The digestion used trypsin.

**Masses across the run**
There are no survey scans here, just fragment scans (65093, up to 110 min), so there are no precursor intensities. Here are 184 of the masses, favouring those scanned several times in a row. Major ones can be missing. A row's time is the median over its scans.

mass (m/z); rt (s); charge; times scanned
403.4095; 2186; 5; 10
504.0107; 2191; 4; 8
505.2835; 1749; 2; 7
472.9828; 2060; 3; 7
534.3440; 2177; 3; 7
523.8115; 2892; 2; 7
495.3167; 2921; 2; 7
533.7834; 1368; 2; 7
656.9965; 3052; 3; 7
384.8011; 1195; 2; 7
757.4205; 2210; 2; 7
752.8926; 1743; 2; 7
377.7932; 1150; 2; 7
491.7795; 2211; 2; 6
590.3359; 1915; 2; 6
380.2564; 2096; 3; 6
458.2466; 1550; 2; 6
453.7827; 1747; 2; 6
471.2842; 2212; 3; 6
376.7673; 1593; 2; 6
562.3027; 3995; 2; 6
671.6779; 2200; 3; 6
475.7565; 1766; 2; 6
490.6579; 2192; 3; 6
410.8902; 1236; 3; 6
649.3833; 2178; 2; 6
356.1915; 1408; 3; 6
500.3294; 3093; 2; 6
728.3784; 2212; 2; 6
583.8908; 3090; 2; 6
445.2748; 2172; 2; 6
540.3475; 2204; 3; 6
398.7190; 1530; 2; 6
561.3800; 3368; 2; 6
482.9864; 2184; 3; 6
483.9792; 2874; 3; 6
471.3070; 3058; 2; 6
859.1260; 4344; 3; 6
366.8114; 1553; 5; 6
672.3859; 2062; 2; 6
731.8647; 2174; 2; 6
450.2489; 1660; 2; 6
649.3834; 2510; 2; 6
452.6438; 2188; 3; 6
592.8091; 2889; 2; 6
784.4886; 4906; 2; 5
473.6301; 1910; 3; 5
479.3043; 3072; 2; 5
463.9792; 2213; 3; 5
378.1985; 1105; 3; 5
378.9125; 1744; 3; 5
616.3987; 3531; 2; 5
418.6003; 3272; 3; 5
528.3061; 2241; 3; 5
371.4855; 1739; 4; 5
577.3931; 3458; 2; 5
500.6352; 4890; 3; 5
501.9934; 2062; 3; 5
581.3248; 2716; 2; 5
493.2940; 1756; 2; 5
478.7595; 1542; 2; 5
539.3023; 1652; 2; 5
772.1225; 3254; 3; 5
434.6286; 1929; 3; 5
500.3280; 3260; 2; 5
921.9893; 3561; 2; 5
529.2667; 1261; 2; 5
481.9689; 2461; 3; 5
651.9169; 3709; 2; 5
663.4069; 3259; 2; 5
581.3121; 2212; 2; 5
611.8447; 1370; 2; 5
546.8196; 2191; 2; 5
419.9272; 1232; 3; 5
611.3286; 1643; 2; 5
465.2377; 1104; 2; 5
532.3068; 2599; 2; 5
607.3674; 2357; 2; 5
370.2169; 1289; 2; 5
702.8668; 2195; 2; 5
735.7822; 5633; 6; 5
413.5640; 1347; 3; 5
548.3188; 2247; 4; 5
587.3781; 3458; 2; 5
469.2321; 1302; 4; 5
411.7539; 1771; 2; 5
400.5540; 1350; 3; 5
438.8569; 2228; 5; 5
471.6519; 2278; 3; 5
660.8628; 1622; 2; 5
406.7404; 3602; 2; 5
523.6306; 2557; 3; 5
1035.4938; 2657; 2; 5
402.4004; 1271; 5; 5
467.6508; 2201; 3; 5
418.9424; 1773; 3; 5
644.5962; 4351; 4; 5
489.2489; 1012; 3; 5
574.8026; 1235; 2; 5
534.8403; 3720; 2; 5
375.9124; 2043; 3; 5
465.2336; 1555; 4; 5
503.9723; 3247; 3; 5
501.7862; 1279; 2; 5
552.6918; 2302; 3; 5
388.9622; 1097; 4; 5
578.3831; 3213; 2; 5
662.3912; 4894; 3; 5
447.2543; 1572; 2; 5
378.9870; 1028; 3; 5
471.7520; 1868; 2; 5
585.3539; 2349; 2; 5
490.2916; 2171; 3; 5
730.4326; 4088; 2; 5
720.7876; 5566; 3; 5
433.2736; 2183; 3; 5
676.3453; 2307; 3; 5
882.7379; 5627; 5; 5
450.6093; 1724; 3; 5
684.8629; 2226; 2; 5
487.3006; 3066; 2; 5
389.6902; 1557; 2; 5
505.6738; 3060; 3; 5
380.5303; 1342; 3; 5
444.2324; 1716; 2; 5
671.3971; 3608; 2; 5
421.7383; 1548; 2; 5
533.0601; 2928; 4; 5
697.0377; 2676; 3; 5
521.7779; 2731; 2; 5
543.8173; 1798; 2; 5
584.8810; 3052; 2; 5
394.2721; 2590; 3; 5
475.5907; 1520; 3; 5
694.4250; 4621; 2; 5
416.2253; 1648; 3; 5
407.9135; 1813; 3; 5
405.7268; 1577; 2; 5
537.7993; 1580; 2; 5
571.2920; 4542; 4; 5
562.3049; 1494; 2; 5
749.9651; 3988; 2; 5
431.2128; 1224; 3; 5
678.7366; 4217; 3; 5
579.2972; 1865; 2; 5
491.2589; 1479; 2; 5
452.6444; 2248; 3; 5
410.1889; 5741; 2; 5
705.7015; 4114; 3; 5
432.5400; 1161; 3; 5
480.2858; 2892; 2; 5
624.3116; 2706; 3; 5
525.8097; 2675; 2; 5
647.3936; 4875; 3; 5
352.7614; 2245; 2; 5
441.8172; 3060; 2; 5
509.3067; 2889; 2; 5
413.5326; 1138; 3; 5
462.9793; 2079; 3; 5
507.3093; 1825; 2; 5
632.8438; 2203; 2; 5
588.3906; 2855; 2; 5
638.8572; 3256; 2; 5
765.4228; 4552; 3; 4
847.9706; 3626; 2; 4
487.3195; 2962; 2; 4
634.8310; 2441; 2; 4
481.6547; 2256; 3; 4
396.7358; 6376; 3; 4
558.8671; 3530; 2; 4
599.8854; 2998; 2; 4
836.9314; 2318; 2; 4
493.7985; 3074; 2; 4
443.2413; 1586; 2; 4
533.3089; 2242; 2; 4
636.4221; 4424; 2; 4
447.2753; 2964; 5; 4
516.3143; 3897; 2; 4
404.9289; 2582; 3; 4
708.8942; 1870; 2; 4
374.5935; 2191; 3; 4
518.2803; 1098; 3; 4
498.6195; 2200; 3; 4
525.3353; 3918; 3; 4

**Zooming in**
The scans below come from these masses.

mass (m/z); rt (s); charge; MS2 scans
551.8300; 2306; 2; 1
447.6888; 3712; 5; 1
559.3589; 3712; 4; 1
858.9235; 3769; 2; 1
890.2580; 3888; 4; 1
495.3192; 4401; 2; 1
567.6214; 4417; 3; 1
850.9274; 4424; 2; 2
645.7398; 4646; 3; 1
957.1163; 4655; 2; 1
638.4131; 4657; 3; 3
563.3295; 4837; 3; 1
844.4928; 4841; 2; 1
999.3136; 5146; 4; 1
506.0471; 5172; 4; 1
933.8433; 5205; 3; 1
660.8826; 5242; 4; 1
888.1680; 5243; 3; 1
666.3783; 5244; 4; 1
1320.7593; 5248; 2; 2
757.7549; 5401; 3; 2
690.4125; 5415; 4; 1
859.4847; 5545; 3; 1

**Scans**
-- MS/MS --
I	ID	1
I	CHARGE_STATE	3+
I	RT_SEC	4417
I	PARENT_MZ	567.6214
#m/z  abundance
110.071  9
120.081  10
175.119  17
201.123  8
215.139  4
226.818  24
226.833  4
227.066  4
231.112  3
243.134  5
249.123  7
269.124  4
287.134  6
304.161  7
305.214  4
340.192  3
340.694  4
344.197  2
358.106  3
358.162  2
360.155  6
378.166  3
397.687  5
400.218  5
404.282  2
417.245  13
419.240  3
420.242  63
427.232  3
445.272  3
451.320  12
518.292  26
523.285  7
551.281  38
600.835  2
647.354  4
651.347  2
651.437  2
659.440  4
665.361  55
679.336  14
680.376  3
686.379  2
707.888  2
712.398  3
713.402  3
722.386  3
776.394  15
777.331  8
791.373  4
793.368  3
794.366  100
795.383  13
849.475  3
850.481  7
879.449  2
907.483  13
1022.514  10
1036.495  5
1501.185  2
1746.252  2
Peak assignments: y1+ 175.119; y2+ 304.161; y3+ 417.245; y4+ 518.292; y5+ 665.361; y7+ 907.483; y8+ 1022.514; b1+ 420.242; b2+ 551.281; b3+ 679.336; b4+ 794.366; b6+ 1036.495; y2-NH3+ 287.134; y3-NH3+ 400.218; y5-H2O+ 647.354; y6-H2O+ 776.394; a2+ 523.285; a3+ 651.347; int(TI) 215.139; int(FT-H2O) 231.112; int(IE) 243.134; int(FT) 249.123; int(DIE) 358.162; int(EFT-H2O) 360.155; int(EFT) 378.166; immonium F 120.081; cleaved tag 305.214
Top candidate: [+304.2071]-DMQDIEFTIER
Probability: 99%
Could also be: n/a

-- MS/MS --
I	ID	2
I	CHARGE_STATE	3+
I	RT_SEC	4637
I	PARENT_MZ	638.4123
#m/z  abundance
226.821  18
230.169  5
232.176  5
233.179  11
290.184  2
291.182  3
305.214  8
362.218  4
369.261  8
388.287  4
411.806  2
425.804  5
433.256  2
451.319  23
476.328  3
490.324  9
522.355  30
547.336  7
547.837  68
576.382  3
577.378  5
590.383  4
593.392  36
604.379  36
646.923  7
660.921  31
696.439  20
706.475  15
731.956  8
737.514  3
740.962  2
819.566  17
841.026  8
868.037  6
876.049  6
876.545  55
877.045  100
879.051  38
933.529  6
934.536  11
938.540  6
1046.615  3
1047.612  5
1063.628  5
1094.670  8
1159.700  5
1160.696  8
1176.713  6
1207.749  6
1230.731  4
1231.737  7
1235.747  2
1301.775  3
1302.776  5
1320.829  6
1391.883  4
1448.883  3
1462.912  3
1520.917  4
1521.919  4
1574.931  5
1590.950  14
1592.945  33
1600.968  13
Peak assignments: y1+ 451.319; y2+ 522.355; y3+ 593.392; y4+ 706.475; y5+ 819.566; y7+ 1063.628; y8+ 1176.713; b1+ 737.514; b1++ 369.261; b2++ 425.804; b3++ 490.324; b4+ 1094.670; b4++ 547.837; b5+ 1207.749; b5++ 604.379; b6+ 1320.829; b6++ 660.921; b7++ 696.439; b8+ 1462.912; b8++ 731.956; cleaved tag 305.214
Top candidate: [+304.2071]-K[+304.2071]LEDLLAAK[+304.2071]
Probability: 99%
Could also be: n/a

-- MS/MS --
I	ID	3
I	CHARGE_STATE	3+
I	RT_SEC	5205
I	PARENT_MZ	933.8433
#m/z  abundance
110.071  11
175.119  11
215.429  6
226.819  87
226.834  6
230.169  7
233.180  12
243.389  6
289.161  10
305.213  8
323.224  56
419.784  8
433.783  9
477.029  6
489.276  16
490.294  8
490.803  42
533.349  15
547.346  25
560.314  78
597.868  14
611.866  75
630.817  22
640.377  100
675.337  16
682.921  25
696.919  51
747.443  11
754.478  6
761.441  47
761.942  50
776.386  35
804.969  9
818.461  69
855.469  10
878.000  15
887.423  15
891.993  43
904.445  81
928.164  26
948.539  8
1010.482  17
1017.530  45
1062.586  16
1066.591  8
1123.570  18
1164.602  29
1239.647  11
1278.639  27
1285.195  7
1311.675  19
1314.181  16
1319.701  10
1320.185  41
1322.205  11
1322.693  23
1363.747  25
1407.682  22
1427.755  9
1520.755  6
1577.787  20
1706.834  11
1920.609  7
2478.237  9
Peak assignments: no assignments
Top candidate: no reliable match

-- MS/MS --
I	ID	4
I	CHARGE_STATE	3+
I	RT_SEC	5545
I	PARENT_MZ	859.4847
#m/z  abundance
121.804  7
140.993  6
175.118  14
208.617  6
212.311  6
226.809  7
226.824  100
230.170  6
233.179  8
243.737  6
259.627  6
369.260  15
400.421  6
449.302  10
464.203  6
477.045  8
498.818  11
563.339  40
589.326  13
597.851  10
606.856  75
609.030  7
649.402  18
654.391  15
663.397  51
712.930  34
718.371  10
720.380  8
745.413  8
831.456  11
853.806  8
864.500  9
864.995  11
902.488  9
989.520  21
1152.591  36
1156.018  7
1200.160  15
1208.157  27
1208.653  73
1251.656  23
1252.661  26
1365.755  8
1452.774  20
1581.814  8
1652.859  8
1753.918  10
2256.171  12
Peak assignments: y1+ 175.118; y5+ 589.326; y6+ 718.371; y7+ 831.456; y8+ 902.488; y9+ 989.520; y10+ 1152.591; y11+ 1251.656; b1++ 369.260; b4++ 498.818; b5++ 563.339; b6++ 606.856; b7++ 663.397; b8++ 712.930; b6-H2O++ 597.851; b7-H2O++ 654.391; b11-H2O++ 864.500; p-NH3+++ 853.806; b11-H2O++ M+1 864.995; y11+ M+1 1252.661
Top candidate: [+304.2071]-K[+304.2071]STAESIVYSALETLAQ[+0.9840]R
Probability: 95%
Could also be: n/a

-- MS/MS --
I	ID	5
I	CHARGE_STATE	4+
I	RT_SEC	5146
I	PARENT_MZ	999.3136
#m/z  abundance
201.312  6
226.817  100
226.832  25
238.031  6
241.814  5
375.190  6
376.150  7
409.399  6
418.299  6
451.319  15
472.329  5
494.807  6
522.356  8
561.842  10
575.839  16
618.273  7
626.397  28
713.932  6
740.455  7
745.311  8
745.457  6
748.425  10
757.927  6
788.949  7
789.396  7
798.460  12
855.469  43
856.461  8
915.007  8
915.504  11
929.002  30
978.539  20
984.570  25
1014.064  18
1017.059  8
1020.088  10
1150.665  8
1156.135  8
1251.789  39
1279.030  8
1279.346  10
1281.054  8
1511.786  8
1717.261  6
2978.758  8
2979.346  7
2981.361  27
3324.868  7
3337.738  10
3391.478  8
Peak assignments: y1+ 451.319; y2+ 522.356; y6+ 1251.789; y6++ 626.397; y8++ 740.455; y12++ 984.570; y13++ 1020.088; b4+ 1150.665; b4++ 575.839; b7++ 748.425; b9++ 855.469; b10++ 929.002; b11++ 978.539; b12++ 1014.064; b8-H2O++ 788.949; int(PDY) 376.150; int(PDYIE) 618.273
Top candidate: [+304.2071]-SYK[+304.2071]YPFTVDFVAPDYIEVPK[+304.2071]AEAK[+304.2071]
Probability: 90%
Could also be: n/a

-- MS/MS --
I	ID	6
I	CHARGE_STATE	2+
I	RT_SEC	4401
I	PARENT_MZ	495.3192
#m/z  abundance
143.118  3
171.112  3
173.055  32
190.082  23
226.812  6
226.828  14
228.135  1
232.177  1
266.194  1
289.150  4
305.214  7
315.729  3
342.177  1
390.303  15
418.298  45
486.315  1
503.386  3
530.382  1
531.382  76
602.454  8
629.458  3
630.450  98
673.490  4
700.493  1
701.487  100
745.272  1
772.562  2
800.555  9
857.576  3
Peak assignments: y2+ 190.082; y3+ 289.150; b1+ 418.298; b2+ 531.382; b3+ 630.450; b4+ 701.487; b5+ 800.555; b6+ 857.576; y2-NH3+ 173.055; y4-H2O+ 342.177; a1+ 390.303; a2+ 503.386; a3+ 602.454; a4+ 673.490; a5+ 772.562; p-H2O++ 486.315; int(VA-CO) 143.118; int(VA) 171.112; int(AVG) 228.135; cleaved tag 305.214
Top candidate: [+304.2071]-ILVAVGN
Probability: 99%
Could also be: n/a

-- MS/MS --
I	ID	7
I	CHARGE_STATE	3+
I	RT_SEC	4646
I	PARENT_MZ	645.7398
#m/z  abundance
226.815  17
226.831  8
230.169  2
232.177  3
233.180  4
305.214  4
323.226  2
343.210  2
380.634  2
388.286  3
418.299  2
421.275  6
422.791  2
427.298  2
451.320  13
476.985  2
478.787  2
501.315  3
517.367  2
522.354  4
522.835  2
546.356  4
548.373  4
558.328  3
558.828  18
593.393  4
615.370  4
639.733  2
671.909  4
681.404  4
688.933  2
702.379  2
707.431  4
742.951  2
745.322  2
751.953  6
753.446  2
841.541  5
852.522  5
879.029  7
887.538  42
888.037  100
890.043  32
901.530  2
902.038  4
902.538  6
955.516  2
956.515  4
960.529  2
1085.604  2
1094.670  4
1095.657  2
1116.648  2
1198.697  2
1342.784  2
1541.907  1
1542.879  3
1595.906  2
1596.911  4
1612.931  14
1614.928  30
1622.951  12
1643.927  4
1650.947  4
Peak assignments: y1+ 451.320; y2+ 522.354; y3+ 593.393; y7+ 1085.604; y8+ 1198.697; b3++ 501.315; b4+ 1116.648; b4++ 558.828; b5++ 615.370; b6++ 671.909; b7++ 707.431; b8++ 742.951; p-H2O+++ 639.733; cleaved tag 305.214
Top candidate: [+304.2071]-K[+304.2071]LEDLLAAK[+304.2071] with a sodium ion in place of a proton (+21.982 Da); the site is not settled
Probability: 40%
Could also be: n/a

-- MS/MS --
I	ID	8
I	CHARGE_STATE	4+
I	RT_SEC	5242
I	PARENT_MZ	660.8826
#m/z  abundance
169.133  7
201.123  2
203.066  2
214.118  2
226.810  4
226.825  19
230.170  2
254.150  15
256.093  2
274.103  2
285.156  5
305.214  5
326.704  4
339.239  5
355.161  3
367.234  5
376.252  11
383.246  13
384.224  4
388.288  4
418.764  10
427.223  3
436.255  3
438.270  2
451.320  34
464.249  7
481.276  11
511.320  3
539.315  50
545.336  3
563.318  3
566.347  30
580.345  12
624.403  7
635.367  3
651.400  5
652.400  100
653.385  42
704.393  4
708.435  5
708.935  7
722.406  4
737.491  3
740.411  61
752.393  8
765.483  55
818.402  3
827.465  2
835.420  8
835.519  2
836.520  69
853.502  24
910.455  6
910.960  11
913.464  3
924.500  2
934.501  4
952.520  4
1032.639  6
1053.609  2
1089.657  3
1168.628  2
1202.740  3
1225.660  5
Peak assignments: y1+ 451.320; y2+ 566.347; y3+ 653.385; y4+ 740.411; y5+ 853.502; y7+ 1053.609; y8+ 1168.628; y9+ 1225.660; b1+ 376.252; b2+ 539.315; b3+ 652.400; b4+ 765.483; b5+ 836.520; b7+ 1032.639; b8+ 1089.657; b9+ 1202.740; y3-H2O+ 635.367; y4-H2O+ 722.406; a2+ 511.320; a3+ 624.403; a4+ 737.491; int(TV) 201.123; int(SD) 203.066; int(NV) 214.118; int(PVG) 254.150; int(GDT-H2O) 256.093; int(GDT) 274.103; int(GLN) 285.156; int(PVGL) 367.234; int(VGLN) 384.224; int(PVGLN) 481.276; int(PVGLNV) 580.345; cleaved tag 305.214
Top candidate: [+304.2071]-AYILAPVGLNVGDTVISSDK[+304.2071]
Probability: 50%
Could also be: [+304.2071]-AYIIAPVGLNVGDTVLSSDK[+304.2071] (50%)
Leucine and isoleucine cannot be told apart here.

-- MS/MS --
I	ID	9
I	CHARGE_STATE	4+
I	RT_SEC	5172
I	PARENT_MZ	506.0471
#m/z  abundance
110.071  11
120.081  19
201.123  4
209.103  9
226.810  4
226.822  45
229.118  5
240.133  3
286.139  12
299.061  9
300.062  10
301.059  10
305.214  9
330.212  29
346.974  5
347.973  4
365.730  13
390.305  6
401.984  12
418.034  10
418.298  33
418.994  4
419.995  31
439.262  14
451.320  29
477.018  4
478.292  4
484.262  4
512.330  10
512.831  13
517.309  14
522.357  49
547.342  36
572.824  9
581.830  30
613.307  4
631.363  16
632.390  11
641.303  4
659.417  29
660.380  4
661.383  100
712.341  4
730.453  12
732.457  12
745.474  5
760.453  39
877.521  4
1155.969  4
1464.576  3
Peak assignments: y1+ 451.320; y2+ 522.357; y3+ 659.417; y3++ 330.212; y4+ 730.453; y4++ 365.730; y5+ 877.521; y5++ 439.262; y7++ 517.309; y8++ 581.830; y9++ 631.363; b1+ 418.298; b2+ 547.342; b3+ 661.383; b4+ 760.453; y8-H2O++ 572.824; a1+ 390.305; a4+ 732.457; int(VE-CO) 201.123; int(AH) 209.103; int(VE) 229.118; int(VEG) 286.139; immonium H 110.071; immonium F 120.081; cleaved tag 305.214
Top candidate: [+304.2071]-LENVVEGVFAHAK[+304.2071]
Probability: 99%
Could also be: n/a

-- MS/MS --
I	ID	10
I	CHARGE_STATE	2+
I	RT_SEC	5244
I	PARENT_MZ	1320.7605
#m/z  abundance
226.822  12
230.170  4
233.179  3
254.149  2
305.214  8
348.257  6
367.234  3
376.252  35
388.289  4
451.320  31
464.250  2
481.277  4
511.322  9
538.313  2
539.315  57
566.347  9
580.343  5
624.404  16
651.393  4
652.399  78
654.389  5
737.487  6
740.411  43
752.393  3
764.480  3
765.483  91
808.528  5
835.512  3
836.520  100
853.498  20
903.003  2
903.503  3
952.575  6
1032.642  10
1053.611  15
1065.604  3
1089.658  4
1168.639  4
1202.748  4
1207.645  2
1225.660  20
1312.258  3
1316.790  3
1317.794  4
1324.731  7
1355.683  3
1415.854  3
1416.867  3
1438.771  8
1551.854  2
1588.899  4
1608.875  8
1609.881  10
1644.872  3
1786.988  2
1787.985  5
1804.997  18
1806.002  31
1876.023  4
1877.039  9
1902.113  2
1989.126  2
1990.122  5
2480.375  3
Peak assignments: y1+ 451.320; y2+ 566.347; y4+ 740.411; y5+ 853.498; y7+ 1053.611; y8+ 1168.639; y9+ 1225.660; y10+ 1324.731; y11+ 1438.771; y12+ 1551.854; y13+ 1608.875; y15+ 1804.997; y15++ 903.003; y16+ 1876.023; y17+ 1989.126; b1+ 376.252; b2+ 539.315; b3+ 652.399; b4+ 765.483; b5+ 836.520; b7+ 1032.642; b8+ 1089.658; b9+ 1202.748; b10+ 1316.790; b11+ 1415.854; y9-H2O+ 1207.645; y15-H2O+ 1786.988; y15-NH3+ 1787.985; a1+ 348.257; a2+ 511.322; a3+ 624.404; a4+ 737.487; a5+ 808.528; p-NH3++ 1312.258; int(PVG) 254.149; int(PVGL) 367.234; int(PVGLN) 481.277; int(PVGLNV) 580.343; cleaved tag 305.214; y15++ M+1 903.503; b10+ M+1 1317.794; b11+ M+1 1416.867; y13+ M+1 1609.881; y15+ M+1 1806.002; y16+ M+1 1877.039
Top candidate: [+304.2071]-AYILAPVGLNVGDTVISSDK[+304.2071]
Probability: 50%
Could also be: [+304.2071]-AYIIAPVGLNVGDTVLSSDK[+304.2071] (50%)
Leucine and isoleucine cannot be told apart here.

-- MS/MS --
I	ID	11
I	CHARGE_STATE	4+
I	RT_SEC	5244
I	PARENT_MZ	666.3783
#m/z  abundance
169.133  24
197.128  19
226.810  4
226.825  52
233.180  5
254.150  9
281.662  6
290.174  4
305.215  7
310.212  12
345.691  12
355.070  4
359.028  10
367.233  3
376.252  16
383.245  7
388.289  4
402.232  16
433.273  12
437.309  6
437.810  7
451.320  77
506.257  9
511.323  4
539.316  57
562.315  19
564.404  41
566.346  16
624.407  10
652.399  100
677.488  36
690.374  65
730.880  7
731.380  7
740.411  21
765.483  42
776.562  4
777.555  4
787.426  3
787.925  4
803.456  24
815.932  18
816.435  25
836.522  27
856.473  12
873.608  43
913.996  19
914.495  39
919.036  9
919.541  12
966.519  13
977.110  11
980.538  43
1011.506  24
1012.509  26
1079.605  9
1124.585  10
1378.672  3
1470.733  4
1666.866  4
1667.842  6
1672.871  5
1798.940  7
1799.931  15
Peak assignments: y1+ 451.320; y2+ 566.346; y4+ 740.411; y11++ 730.880; y12++ 787.426; y13++ 815.932; y15++ 913.996; b1+ 376.252; b2+ 539.316; b3+ 652.399; b4+ 765.483; b5+ 836.522; a2+ 511.323; a3+ 624.407; int(PVG) 254.150; int(PVGL) 367.233; cleaved tag 305.215; y11++ M+1 731.380; y12++ M+1 787.925; y13++ M+1 816.435; y15++ M+1 914.495
Top candidate: [+304.2071]-AYILAPVGLNVGDTVISSDK[+304.2071] with a sodium ion in place of a proton (+21.982 Da) (unlocalised)
Probability: 65%
Could also be: [+304.2071]-AYIIAPVGLNVGDTVLSSDK[+304.2071] and a sodium ion in place of a proton (+21.982 Da), position not fixed by the fragments (25%)
Leucine and isoleucine cannot be told apart here.

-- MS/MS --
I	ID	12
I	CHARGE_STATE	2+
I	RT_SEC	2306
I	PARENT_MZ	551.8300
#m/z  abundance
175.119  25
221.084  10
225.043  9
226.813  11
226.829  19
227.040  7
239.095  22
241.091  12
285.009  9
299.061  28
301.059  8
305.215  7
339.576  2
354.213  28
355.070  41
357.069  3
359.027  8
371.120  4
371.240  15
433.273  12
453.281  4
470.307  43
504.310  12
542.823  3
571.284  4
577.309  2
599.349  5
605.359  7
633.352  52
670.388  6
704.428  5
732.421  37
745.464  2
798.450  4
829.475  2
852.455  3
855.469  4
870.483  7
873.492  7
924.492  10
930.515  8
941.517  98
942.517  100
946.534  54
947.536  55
Peak assignments: y1+ 175.119; y3+ 371.240; y4+ 470.307; y5+ 599.349; y6+ 670.388; b1+ 433.273; b2+ 504.310; b3+ 633.352; b4+ 732.421; b5+ 829.475; y3-NH3+ 354.213; y4-NH3+ 453.281; a3+ 605.359; a4+ 704.428; p-H2O++ 542.823; cleaved tag 305.215
Top candidate: [+304.2071]-QAEVPVR
Probability: 99%
Could also be: n/a

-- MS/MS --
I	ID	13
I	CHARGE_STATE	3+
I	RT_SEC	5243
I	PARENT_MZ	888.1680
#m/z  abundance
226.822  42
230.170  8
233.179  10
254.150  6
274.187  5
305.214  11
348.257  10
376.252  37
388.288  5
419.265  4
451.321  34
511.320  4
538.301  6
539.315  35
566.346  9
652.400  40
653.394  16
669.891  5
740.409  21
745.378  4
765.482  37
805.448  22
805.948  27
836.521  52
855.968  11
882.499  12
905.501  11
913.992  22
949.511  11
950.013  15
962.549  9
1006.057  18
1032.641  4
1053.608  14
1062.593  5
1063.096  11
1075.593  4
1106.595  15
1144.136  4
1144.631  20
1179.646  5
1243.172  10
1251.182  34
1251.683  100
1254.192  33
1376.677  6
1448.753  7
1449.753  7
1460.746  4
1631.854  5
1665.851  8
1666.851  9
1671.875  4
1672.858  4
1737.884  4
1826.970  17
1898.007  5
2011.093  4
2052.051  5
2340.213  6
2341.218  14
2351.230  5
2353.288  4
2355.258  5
Peak assignments: no assignments
Top candidate: no confident match

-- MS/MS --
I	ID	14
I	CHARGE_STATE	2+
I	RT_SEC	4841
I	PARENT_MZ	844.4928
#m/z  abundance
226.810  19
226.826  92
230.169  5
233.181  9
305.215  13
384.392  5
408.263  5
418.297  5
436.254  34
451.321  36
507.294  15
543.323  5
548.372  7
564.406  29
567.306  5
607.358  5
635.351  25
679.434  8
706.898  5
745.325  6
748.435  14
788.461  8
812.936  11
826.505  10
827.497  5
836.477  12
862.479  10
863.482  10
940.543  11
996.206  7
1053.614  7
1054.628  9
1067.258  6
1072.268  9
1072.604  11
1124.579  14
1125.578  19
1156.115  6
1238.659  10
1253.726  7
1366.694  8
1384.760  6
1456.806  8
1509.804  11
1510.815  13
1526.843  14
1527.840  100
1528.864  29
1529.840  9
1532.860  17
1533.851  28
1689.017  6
Peak assignments: y1+ 451.321; y2+ 564.406; y3+ 679.434; y4+ 826.505; y5+ 940.543; b1+ 436.254; b2+ 507.294; b3+ 635.351; b4+ 748.435; b5+ 862.479; b7+ 1124.579; a1+ 408.263; a3+ 607.358; cleaved tag 305.215; b5+ M+1 863.482; b7+ M+1 1125.578
Top candidate: [+304.2071]-MAQLNFDLK[+304.2071]
Probability: 90%
Could also be: n/a

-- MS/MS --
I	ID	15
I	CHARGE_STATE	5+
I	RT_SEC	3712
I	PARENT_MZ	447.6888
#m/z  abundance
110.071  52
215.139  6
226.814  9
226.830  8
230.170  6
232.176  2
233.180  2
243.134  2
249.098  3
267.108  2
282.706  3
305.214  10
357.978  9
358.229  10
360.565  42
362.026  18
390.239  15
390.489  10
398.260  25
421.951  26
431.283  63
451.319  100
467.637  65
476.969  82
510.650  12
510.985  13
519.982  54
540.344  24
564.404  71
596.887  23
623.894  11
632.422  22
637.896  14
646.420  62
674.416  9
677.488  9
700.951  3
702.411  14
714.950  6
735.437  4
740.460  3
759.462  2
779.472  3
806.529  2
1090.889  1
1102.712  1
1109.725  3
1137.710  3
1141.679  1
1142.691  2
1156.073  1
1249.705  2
Peak assignments: y1+ 451.319; y2+ 564.404; y2++ 282.706; y3+ 677.488; y4+ 806.529; b4++ 540.344; b4+++ 360.565; b5++ 596.887; b5+++ 398.260; b6++ 646.420; b6+++ 431.283; b7++ 714.950; b7+++ 476.969; b8++ 779.472; b8+++ 519.982; int(EI-CO) 215.139; int(EI) 243.134; int(HE-H2O) 249.098; int(HE) 267.108; immonium H 110.071; cleaved tag 305.214
Top candidate: [+304.2071]-K[+304.2071]RADLVHEILK[+304.2071]
Probability: 99%
Could also be: n/a

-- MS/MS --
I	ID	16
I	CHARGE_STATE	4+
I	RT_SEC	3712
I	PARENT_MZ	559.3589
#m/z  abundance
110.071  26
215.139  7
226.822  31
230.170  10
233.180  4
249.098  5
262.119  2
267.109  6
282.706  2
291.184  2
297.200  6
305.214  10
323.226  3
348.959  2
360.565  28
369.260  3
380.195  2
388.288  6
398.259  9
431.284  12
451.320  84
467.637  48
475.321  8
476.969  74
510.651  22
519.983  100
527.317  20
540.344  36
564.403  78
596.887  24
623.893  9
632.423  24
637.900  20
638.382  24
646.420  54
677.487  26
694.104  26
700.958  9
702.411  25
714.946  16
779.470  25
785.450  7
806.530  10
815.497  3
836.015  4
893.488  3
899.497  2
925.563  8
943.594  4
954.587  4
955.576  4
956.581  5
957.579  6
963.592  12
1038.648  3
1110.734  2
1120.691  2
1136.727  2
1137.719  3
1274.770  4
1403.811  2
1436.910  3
Same neutral mass as scan 15, at another charge and at about the same time. The peaks in common include that scan's b7+++, b8++, b8+++, y1+, y2+, y2++, y3+ and y4+.
Peak assignments: y1+ 451.320; y2+ 564.403; y2++ 282.706; y3+ 677.487; y4+ 806.530; y5+ 943.594; b1++ 369.260; b4++ 540.344; b4+++ 360.565; b5++ 596.887; b5+++ 398.259; b6++ 646.420; b6+++ 431.284; b7++ 714.946; b7+++ 476.969; b8++ 779.470; b8+++ 519.983; b9++ 836.015; int(HE-H2O) 249.098; int(HE) 267.109; int(HEI) 380.195; immonium H 110.071; cleaved tag 305.214
Top candidate: [+304.2071]-K[+304.2071]RADLVHEILK[+304.2071]
Probability: 99%
Could also be: n/a

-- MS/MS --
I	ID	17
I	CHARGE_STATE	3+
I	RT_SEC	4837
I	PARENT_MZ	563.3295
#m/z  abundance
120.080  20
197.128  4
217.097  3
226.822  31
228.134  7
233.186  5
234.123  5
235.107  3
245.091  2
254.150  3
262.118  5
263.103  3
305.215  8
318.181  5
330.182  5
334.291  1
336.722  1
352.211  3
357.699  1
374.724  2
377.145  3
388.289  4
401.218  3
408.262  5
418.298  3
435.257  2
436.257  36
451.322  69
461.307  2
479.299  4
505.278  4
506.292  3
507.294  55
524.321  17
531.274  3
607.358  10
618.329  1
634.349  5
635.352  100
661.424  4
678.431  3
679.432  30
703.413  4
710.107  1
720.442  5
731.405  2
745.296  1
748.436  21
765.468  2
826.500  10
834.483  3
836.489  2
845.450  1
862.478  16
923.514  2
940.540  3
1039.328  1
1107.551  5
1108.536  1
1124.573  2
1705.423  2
The same neutral mass as scan 14, at another charge and at about the same time. Shared peaks include scan 14's b3+, b4+, b5+, b7+, y1+, y3+, y4+ and y5+.
Peak assignments: y1+ 451.322; y3+ 679.432; y4+ 826.500; y5+ 940.540; b1+ 436.257; b2+ 507.294; b3+ 635.352; b4+ 748.436; b5+ 862.478; b7+ 1124.573; y3-H2O+ 661.424; y5-NH3+ 923.514; b3-NH3+ 618.329; b4-NH3+ 731.405; b5-NH3+ 845.450; b7-NH3+ 1107.551; a1+ 408.262; a2+ 479.299; a3+ 607.358; a4+ 720.442; a5+ 834.483; int(LN) 228.134; int(NF-CO) 234.123; int(FD-CO) 235.107; int(NF) 262.118; int(FD) 263.103; int(NFD) 377.145; immonium F 120.080; cleaved tag 305.215
Top candidate: [+304.2071]-MAQLNFDLK[+304.2071]
Probability: 99%
Could also be: n/a

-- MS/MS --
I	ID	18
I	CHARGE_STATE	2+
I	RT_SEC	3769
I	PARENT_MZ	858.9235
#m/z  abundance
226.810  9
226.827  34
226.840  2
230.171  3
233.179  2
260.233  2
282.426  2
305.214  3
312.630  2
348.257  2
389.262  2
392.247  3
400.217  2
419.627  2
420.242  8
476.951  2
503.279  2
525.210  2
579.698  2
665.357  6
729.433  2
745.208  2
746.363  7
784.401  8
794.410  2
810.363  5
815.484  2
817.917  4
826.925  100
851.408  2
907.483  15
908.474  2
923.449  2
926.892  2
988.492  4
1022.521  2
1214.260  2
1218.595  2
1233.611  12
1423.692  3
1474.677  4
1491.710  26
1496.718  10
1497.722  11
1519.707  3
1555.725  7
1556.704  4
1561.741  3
Against scan 1, this peptide measures about 15.99 Da heavier. Recurring here: scan 1's b1+, y5+, y7+ and y8+. Shifted by that mass: scan 1's b4+ to 810.363.
Peak assignments: y5+ 665.357; y6+ 794.410; y7+ 907.483; y8+ 1022.521; b1+ 420.242; b4+ 810.363; b5+ 923.449; y3-NH3+ 400.217; y10-CH4SO+ 1233.611; b2-CH4SO+ 503.279; b4-CH4SO+ 746.363; b6-CH4SO+ 988.492; a1+ 392.247; p-CH4SO++ 826.925; cleaved tag 305.214
Top candidate: [+304.2071]-DM[+15.9949]QDIEFTIER
Probability: 90%
Could also be: n/a

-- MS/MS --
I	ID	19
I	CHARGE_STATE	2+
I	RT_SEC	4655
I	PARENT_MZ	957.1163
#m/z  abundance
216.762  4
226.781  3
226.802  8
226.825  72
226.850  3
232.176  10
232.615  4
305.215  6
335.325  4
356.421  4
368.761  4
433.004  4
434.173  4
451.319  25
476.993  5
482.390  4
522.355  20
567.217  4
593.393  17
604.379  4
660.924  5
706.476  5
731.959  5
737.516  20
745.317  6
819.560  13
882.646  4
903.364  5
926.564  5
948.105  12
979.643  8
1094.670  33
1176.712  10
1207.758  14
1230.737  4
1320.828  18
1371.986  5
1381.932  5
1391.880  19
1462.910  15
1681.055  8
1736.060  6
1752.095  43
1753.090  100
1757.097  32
Same neutral mass as scan 2, in a different charge state and at about the same time. Shared peaks include scan 2's b8+, b8++, y1+, y2+, y3+, y4+, y5+ and y8+.
Peak assignments: y1+ 451.319; y2+ 522.355; y3+ 593.393; y4+ 706.476; y5+ 819.560; y8+ 1176.712; b1+ 737.516; b3+ 979.643; b4+ 1094.670; b5+ 1207.758; b5++ 604.379; b6+ 1320.828; b6++ 660.924; b7+ 1391.880; b8+ 1462.910; b8++ 731.959; p-H2O++ 948.105; cleaved tag 305.215
Top candidate: [+304.2071]-K[+304.2071]LEDLLAAK[+304.2071]
Probability: 99%
Could also be: n/a

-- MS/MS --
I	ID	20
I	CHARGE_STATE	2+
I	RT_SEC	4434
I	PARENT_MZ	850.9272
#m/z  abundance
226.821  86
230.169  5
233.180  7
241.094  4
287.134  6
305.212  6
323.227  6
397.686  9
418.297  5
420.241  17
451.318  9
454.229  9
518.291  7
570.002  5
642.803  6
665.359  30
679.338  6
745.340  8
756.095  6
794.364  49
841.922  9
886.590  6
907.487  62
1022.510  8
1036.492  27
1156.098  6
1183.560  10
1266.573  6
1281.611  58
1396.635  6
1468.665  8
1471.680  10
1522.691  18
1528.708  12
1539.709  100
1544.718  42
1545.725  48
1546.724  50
Same neutral mass as scan 1, at another charge and at about the same time. The peaks in common include that scan's b1+, b3+, b4+, b6+, y4+, y5+, y7+ and y8+.
Peak assignments: y4+ 518.291; y5+ 665.359; y7+ 907.487; y8+ 1022.510; y10+ 1281.611; b1+ 420.241; b3+ 679.338; b4+ 794.364; b6+ 1036.492; b7+ 1183.560; y2-NH3+ 287.134; p-H2O++ 841.922; cleaved tag 305.212
Top candidate: [+304.2071]-DMQDIEFTIER
Probability: 99%
Could also be: n/a

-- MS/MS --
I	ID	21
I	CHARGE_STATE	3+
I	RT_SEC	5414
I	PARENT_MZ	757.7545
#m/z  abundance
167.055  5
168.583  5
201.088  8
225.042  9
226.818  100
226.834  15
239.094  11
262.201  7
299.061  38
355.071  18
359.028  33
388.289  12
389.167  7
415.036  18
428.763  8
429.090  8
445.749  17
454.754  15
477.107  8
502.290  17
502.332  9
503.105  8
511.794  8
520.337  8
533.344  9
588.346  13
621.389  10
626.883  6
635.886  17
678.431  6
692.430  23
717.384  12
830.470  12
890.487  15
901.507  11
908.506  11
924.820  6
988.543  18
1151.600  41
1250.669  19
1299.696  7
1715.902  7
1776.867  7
Peak assignments: y5+ 588.346; y6+ 717.384; y7+ 830.470; y8+ 901.507; y9+ 988.543; y10+ 1151.600; y11+ 1250.669; b2+ 520.337; b3+ 621.389; b4+ 692.430; b6+ 908.506; b6++ 454.754; b2-H2O+ 502.332; b6-H2O+ 890.487; b6-H2O++ 445.749; b7-H2O++ 502.290; int(STAE) 389.167
Top candidate: K[+304.2071]STAESIVYSALETLAQR
Probability: 80%
Could also be: [+304.2071]-KSTAESIVYSALETLAQR (20%)
The doubt is over which residue is modified.

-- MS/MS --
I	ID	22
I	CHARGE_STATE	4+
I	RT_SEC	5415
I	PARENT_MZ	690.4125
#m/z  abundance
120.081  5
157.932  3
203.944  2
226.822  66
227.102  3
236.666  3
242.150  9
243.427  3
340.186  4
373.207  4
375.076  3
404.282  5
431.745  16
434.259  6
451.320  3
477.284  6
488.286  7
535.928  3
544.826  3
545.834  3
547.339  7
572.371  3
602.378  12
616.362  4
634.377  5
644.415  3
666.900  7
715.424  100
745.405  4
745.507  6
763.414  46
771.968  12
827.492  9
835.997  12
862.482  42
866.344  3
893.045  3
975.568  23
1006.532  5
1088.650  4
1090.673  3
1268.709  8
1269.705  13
Peak assignments: y7+ 1090.673; y7++ 545.834; y8++ 602.378; y9++ 666.900; y10++ 715.424; y10+++ 477.284; y11++ 771.968; y12++ 835.997; b1+ 434.259; b2+ 547.339; b3+ 634.377; b4+ 763.414; b5+ 862.482; b6+ 975.568; b7+ 1088.650; y12-NH3++ 827.492; b3-H2O+ 616.362; b4-H2O+ 745.405; int(PE) 227.102; int(LQ) 242.150; int(LPE) 340.186
Top candidate: [+304.2071]-EISEVLLQLPELQNIAGK[+304.2071]R
Probability: 99%
Could also be: n/a

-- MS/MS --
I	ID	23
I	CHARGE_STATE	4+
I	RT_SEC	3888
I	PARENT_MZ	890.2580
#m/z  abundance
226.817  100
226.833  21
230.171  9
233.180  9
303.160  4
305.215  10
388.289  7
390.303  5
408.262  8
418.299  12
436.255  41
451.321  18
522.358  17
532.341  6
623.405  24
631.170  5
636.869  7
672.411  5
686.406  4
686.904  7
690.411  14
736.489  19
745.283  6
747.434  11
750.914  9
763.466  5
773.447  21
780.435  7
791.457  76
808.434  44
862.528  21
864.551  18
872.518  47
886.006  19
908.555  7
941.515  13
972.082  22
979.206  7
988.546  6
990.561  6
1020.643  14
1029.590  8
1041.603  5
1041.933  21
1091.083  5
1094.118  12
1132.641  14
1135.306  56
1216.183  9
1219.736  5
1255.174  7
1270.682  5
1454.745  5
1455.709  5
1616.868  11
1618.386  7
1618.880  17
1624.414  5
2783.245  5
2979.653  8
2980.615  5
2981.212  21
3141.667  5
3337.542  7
Peak assignments: y1+ 451.321; y2+ 522.358; y3+ 623.405; y4+ 736.489; y5+ 864.551; y7+ 1020.643; y9+ 1219.736; y13++ 972.082; y14++ 1029.590; y15++ 1094.118; y21+++ 1041.603; b1+ 436.255; b6++ 636.869; b7++ 686.406; b8++ 750.914; b9++ 808.434; b13+++ 780.435; b18+++ 941.515; b19+++ 979.206; a1+ 408.262; p-NH3++++ 886.006; cleaved tag 305.215
Top candidate: [+304.2071]-MPYK[+304.2071]GSVEN[+0.9840]GAYK[+304.2071]AQGVQLTAK[+304.2071]
Probability: 99%
Could also be: n/a

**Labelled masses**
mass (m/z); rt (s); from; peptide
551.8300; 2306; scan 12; [+304.2071]-QAEVPVR
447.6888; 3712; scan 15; [+304.2071]-K[+304.2071]RADLVHEILK[+304.2071]
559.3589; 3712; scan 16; [+304.2071]-K[+304.2071]RADLVHEILK[+304.2071]
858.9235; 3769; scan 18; [+304.2071]-DM[+15.9949]QDIEFTIER
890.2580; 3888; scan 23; [+304.2071]-MPYK[+304.2071]GSVEN[+0.9840]GAYK[+304.2071]AQGVQLTAK[+304.2071]
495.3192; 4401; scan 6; [+304.2071]-ILVAVGN
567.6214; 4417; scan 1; [+304.2071]-DMQDIEFTIER
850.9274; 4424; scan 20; [+304.2071]-DMQDIEFTIER
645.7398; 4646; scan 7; [+304.2071]-K[+304.2071]LEDLLAAK[+304.2071], carrying a sodium ion in place of a proton (+21.982 Da) at an undetermined site (only a guess)
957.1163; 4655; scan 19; [+304.2071]-K[+304.2071]LEDLLAAK[+304.2071]
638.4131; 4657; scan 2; [+304.2071]-K[+304.2071]LEDLLAAK[+304.2071]
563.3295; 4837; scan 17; [+304.2071]-MAQLNFDLK[+304.2071]
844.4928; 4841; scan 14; [+304.2071]-MAQLNFDLK[+304.2071]
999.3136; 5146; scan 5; [+304.2071]-SYK[+304.2071]YPFTVDFVAPDYIEVPK[+304.2071]AEAK[+304.2071]
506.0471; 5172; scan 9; [+304.2071]-LENVVEGVFAHAK[+304.2071]
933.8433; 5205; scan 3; unknown
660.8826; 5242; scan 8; [+304.2071]-AYILAPVGLNVGDTVISSDK[+304.2071] (I or L uncertain)
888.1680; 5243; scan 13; unknown
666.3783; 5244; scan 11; [+304.2071]-AYILAPVGLNVGDTVISSDK[+304.2071] with a sodium ion in place of a proton (+21.982 Da) (unlocalised) (I or L uncertain)
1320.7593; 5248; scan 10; [+304.2071]-AYILAPVGLNVGDTVISSDK[+304.2071] (I or L uncertain)
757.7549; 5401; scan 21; K[+304.2071]STAESIVYSALETLAQR (site uncertain)
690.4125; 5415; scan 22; [+304.2071]-EISEVLLQLPELQNIAGK[+304.2071]R
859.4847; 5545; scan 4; [+304.2071]-K[+304.2071]STAESIVYSALETLAQ[+0.9840]R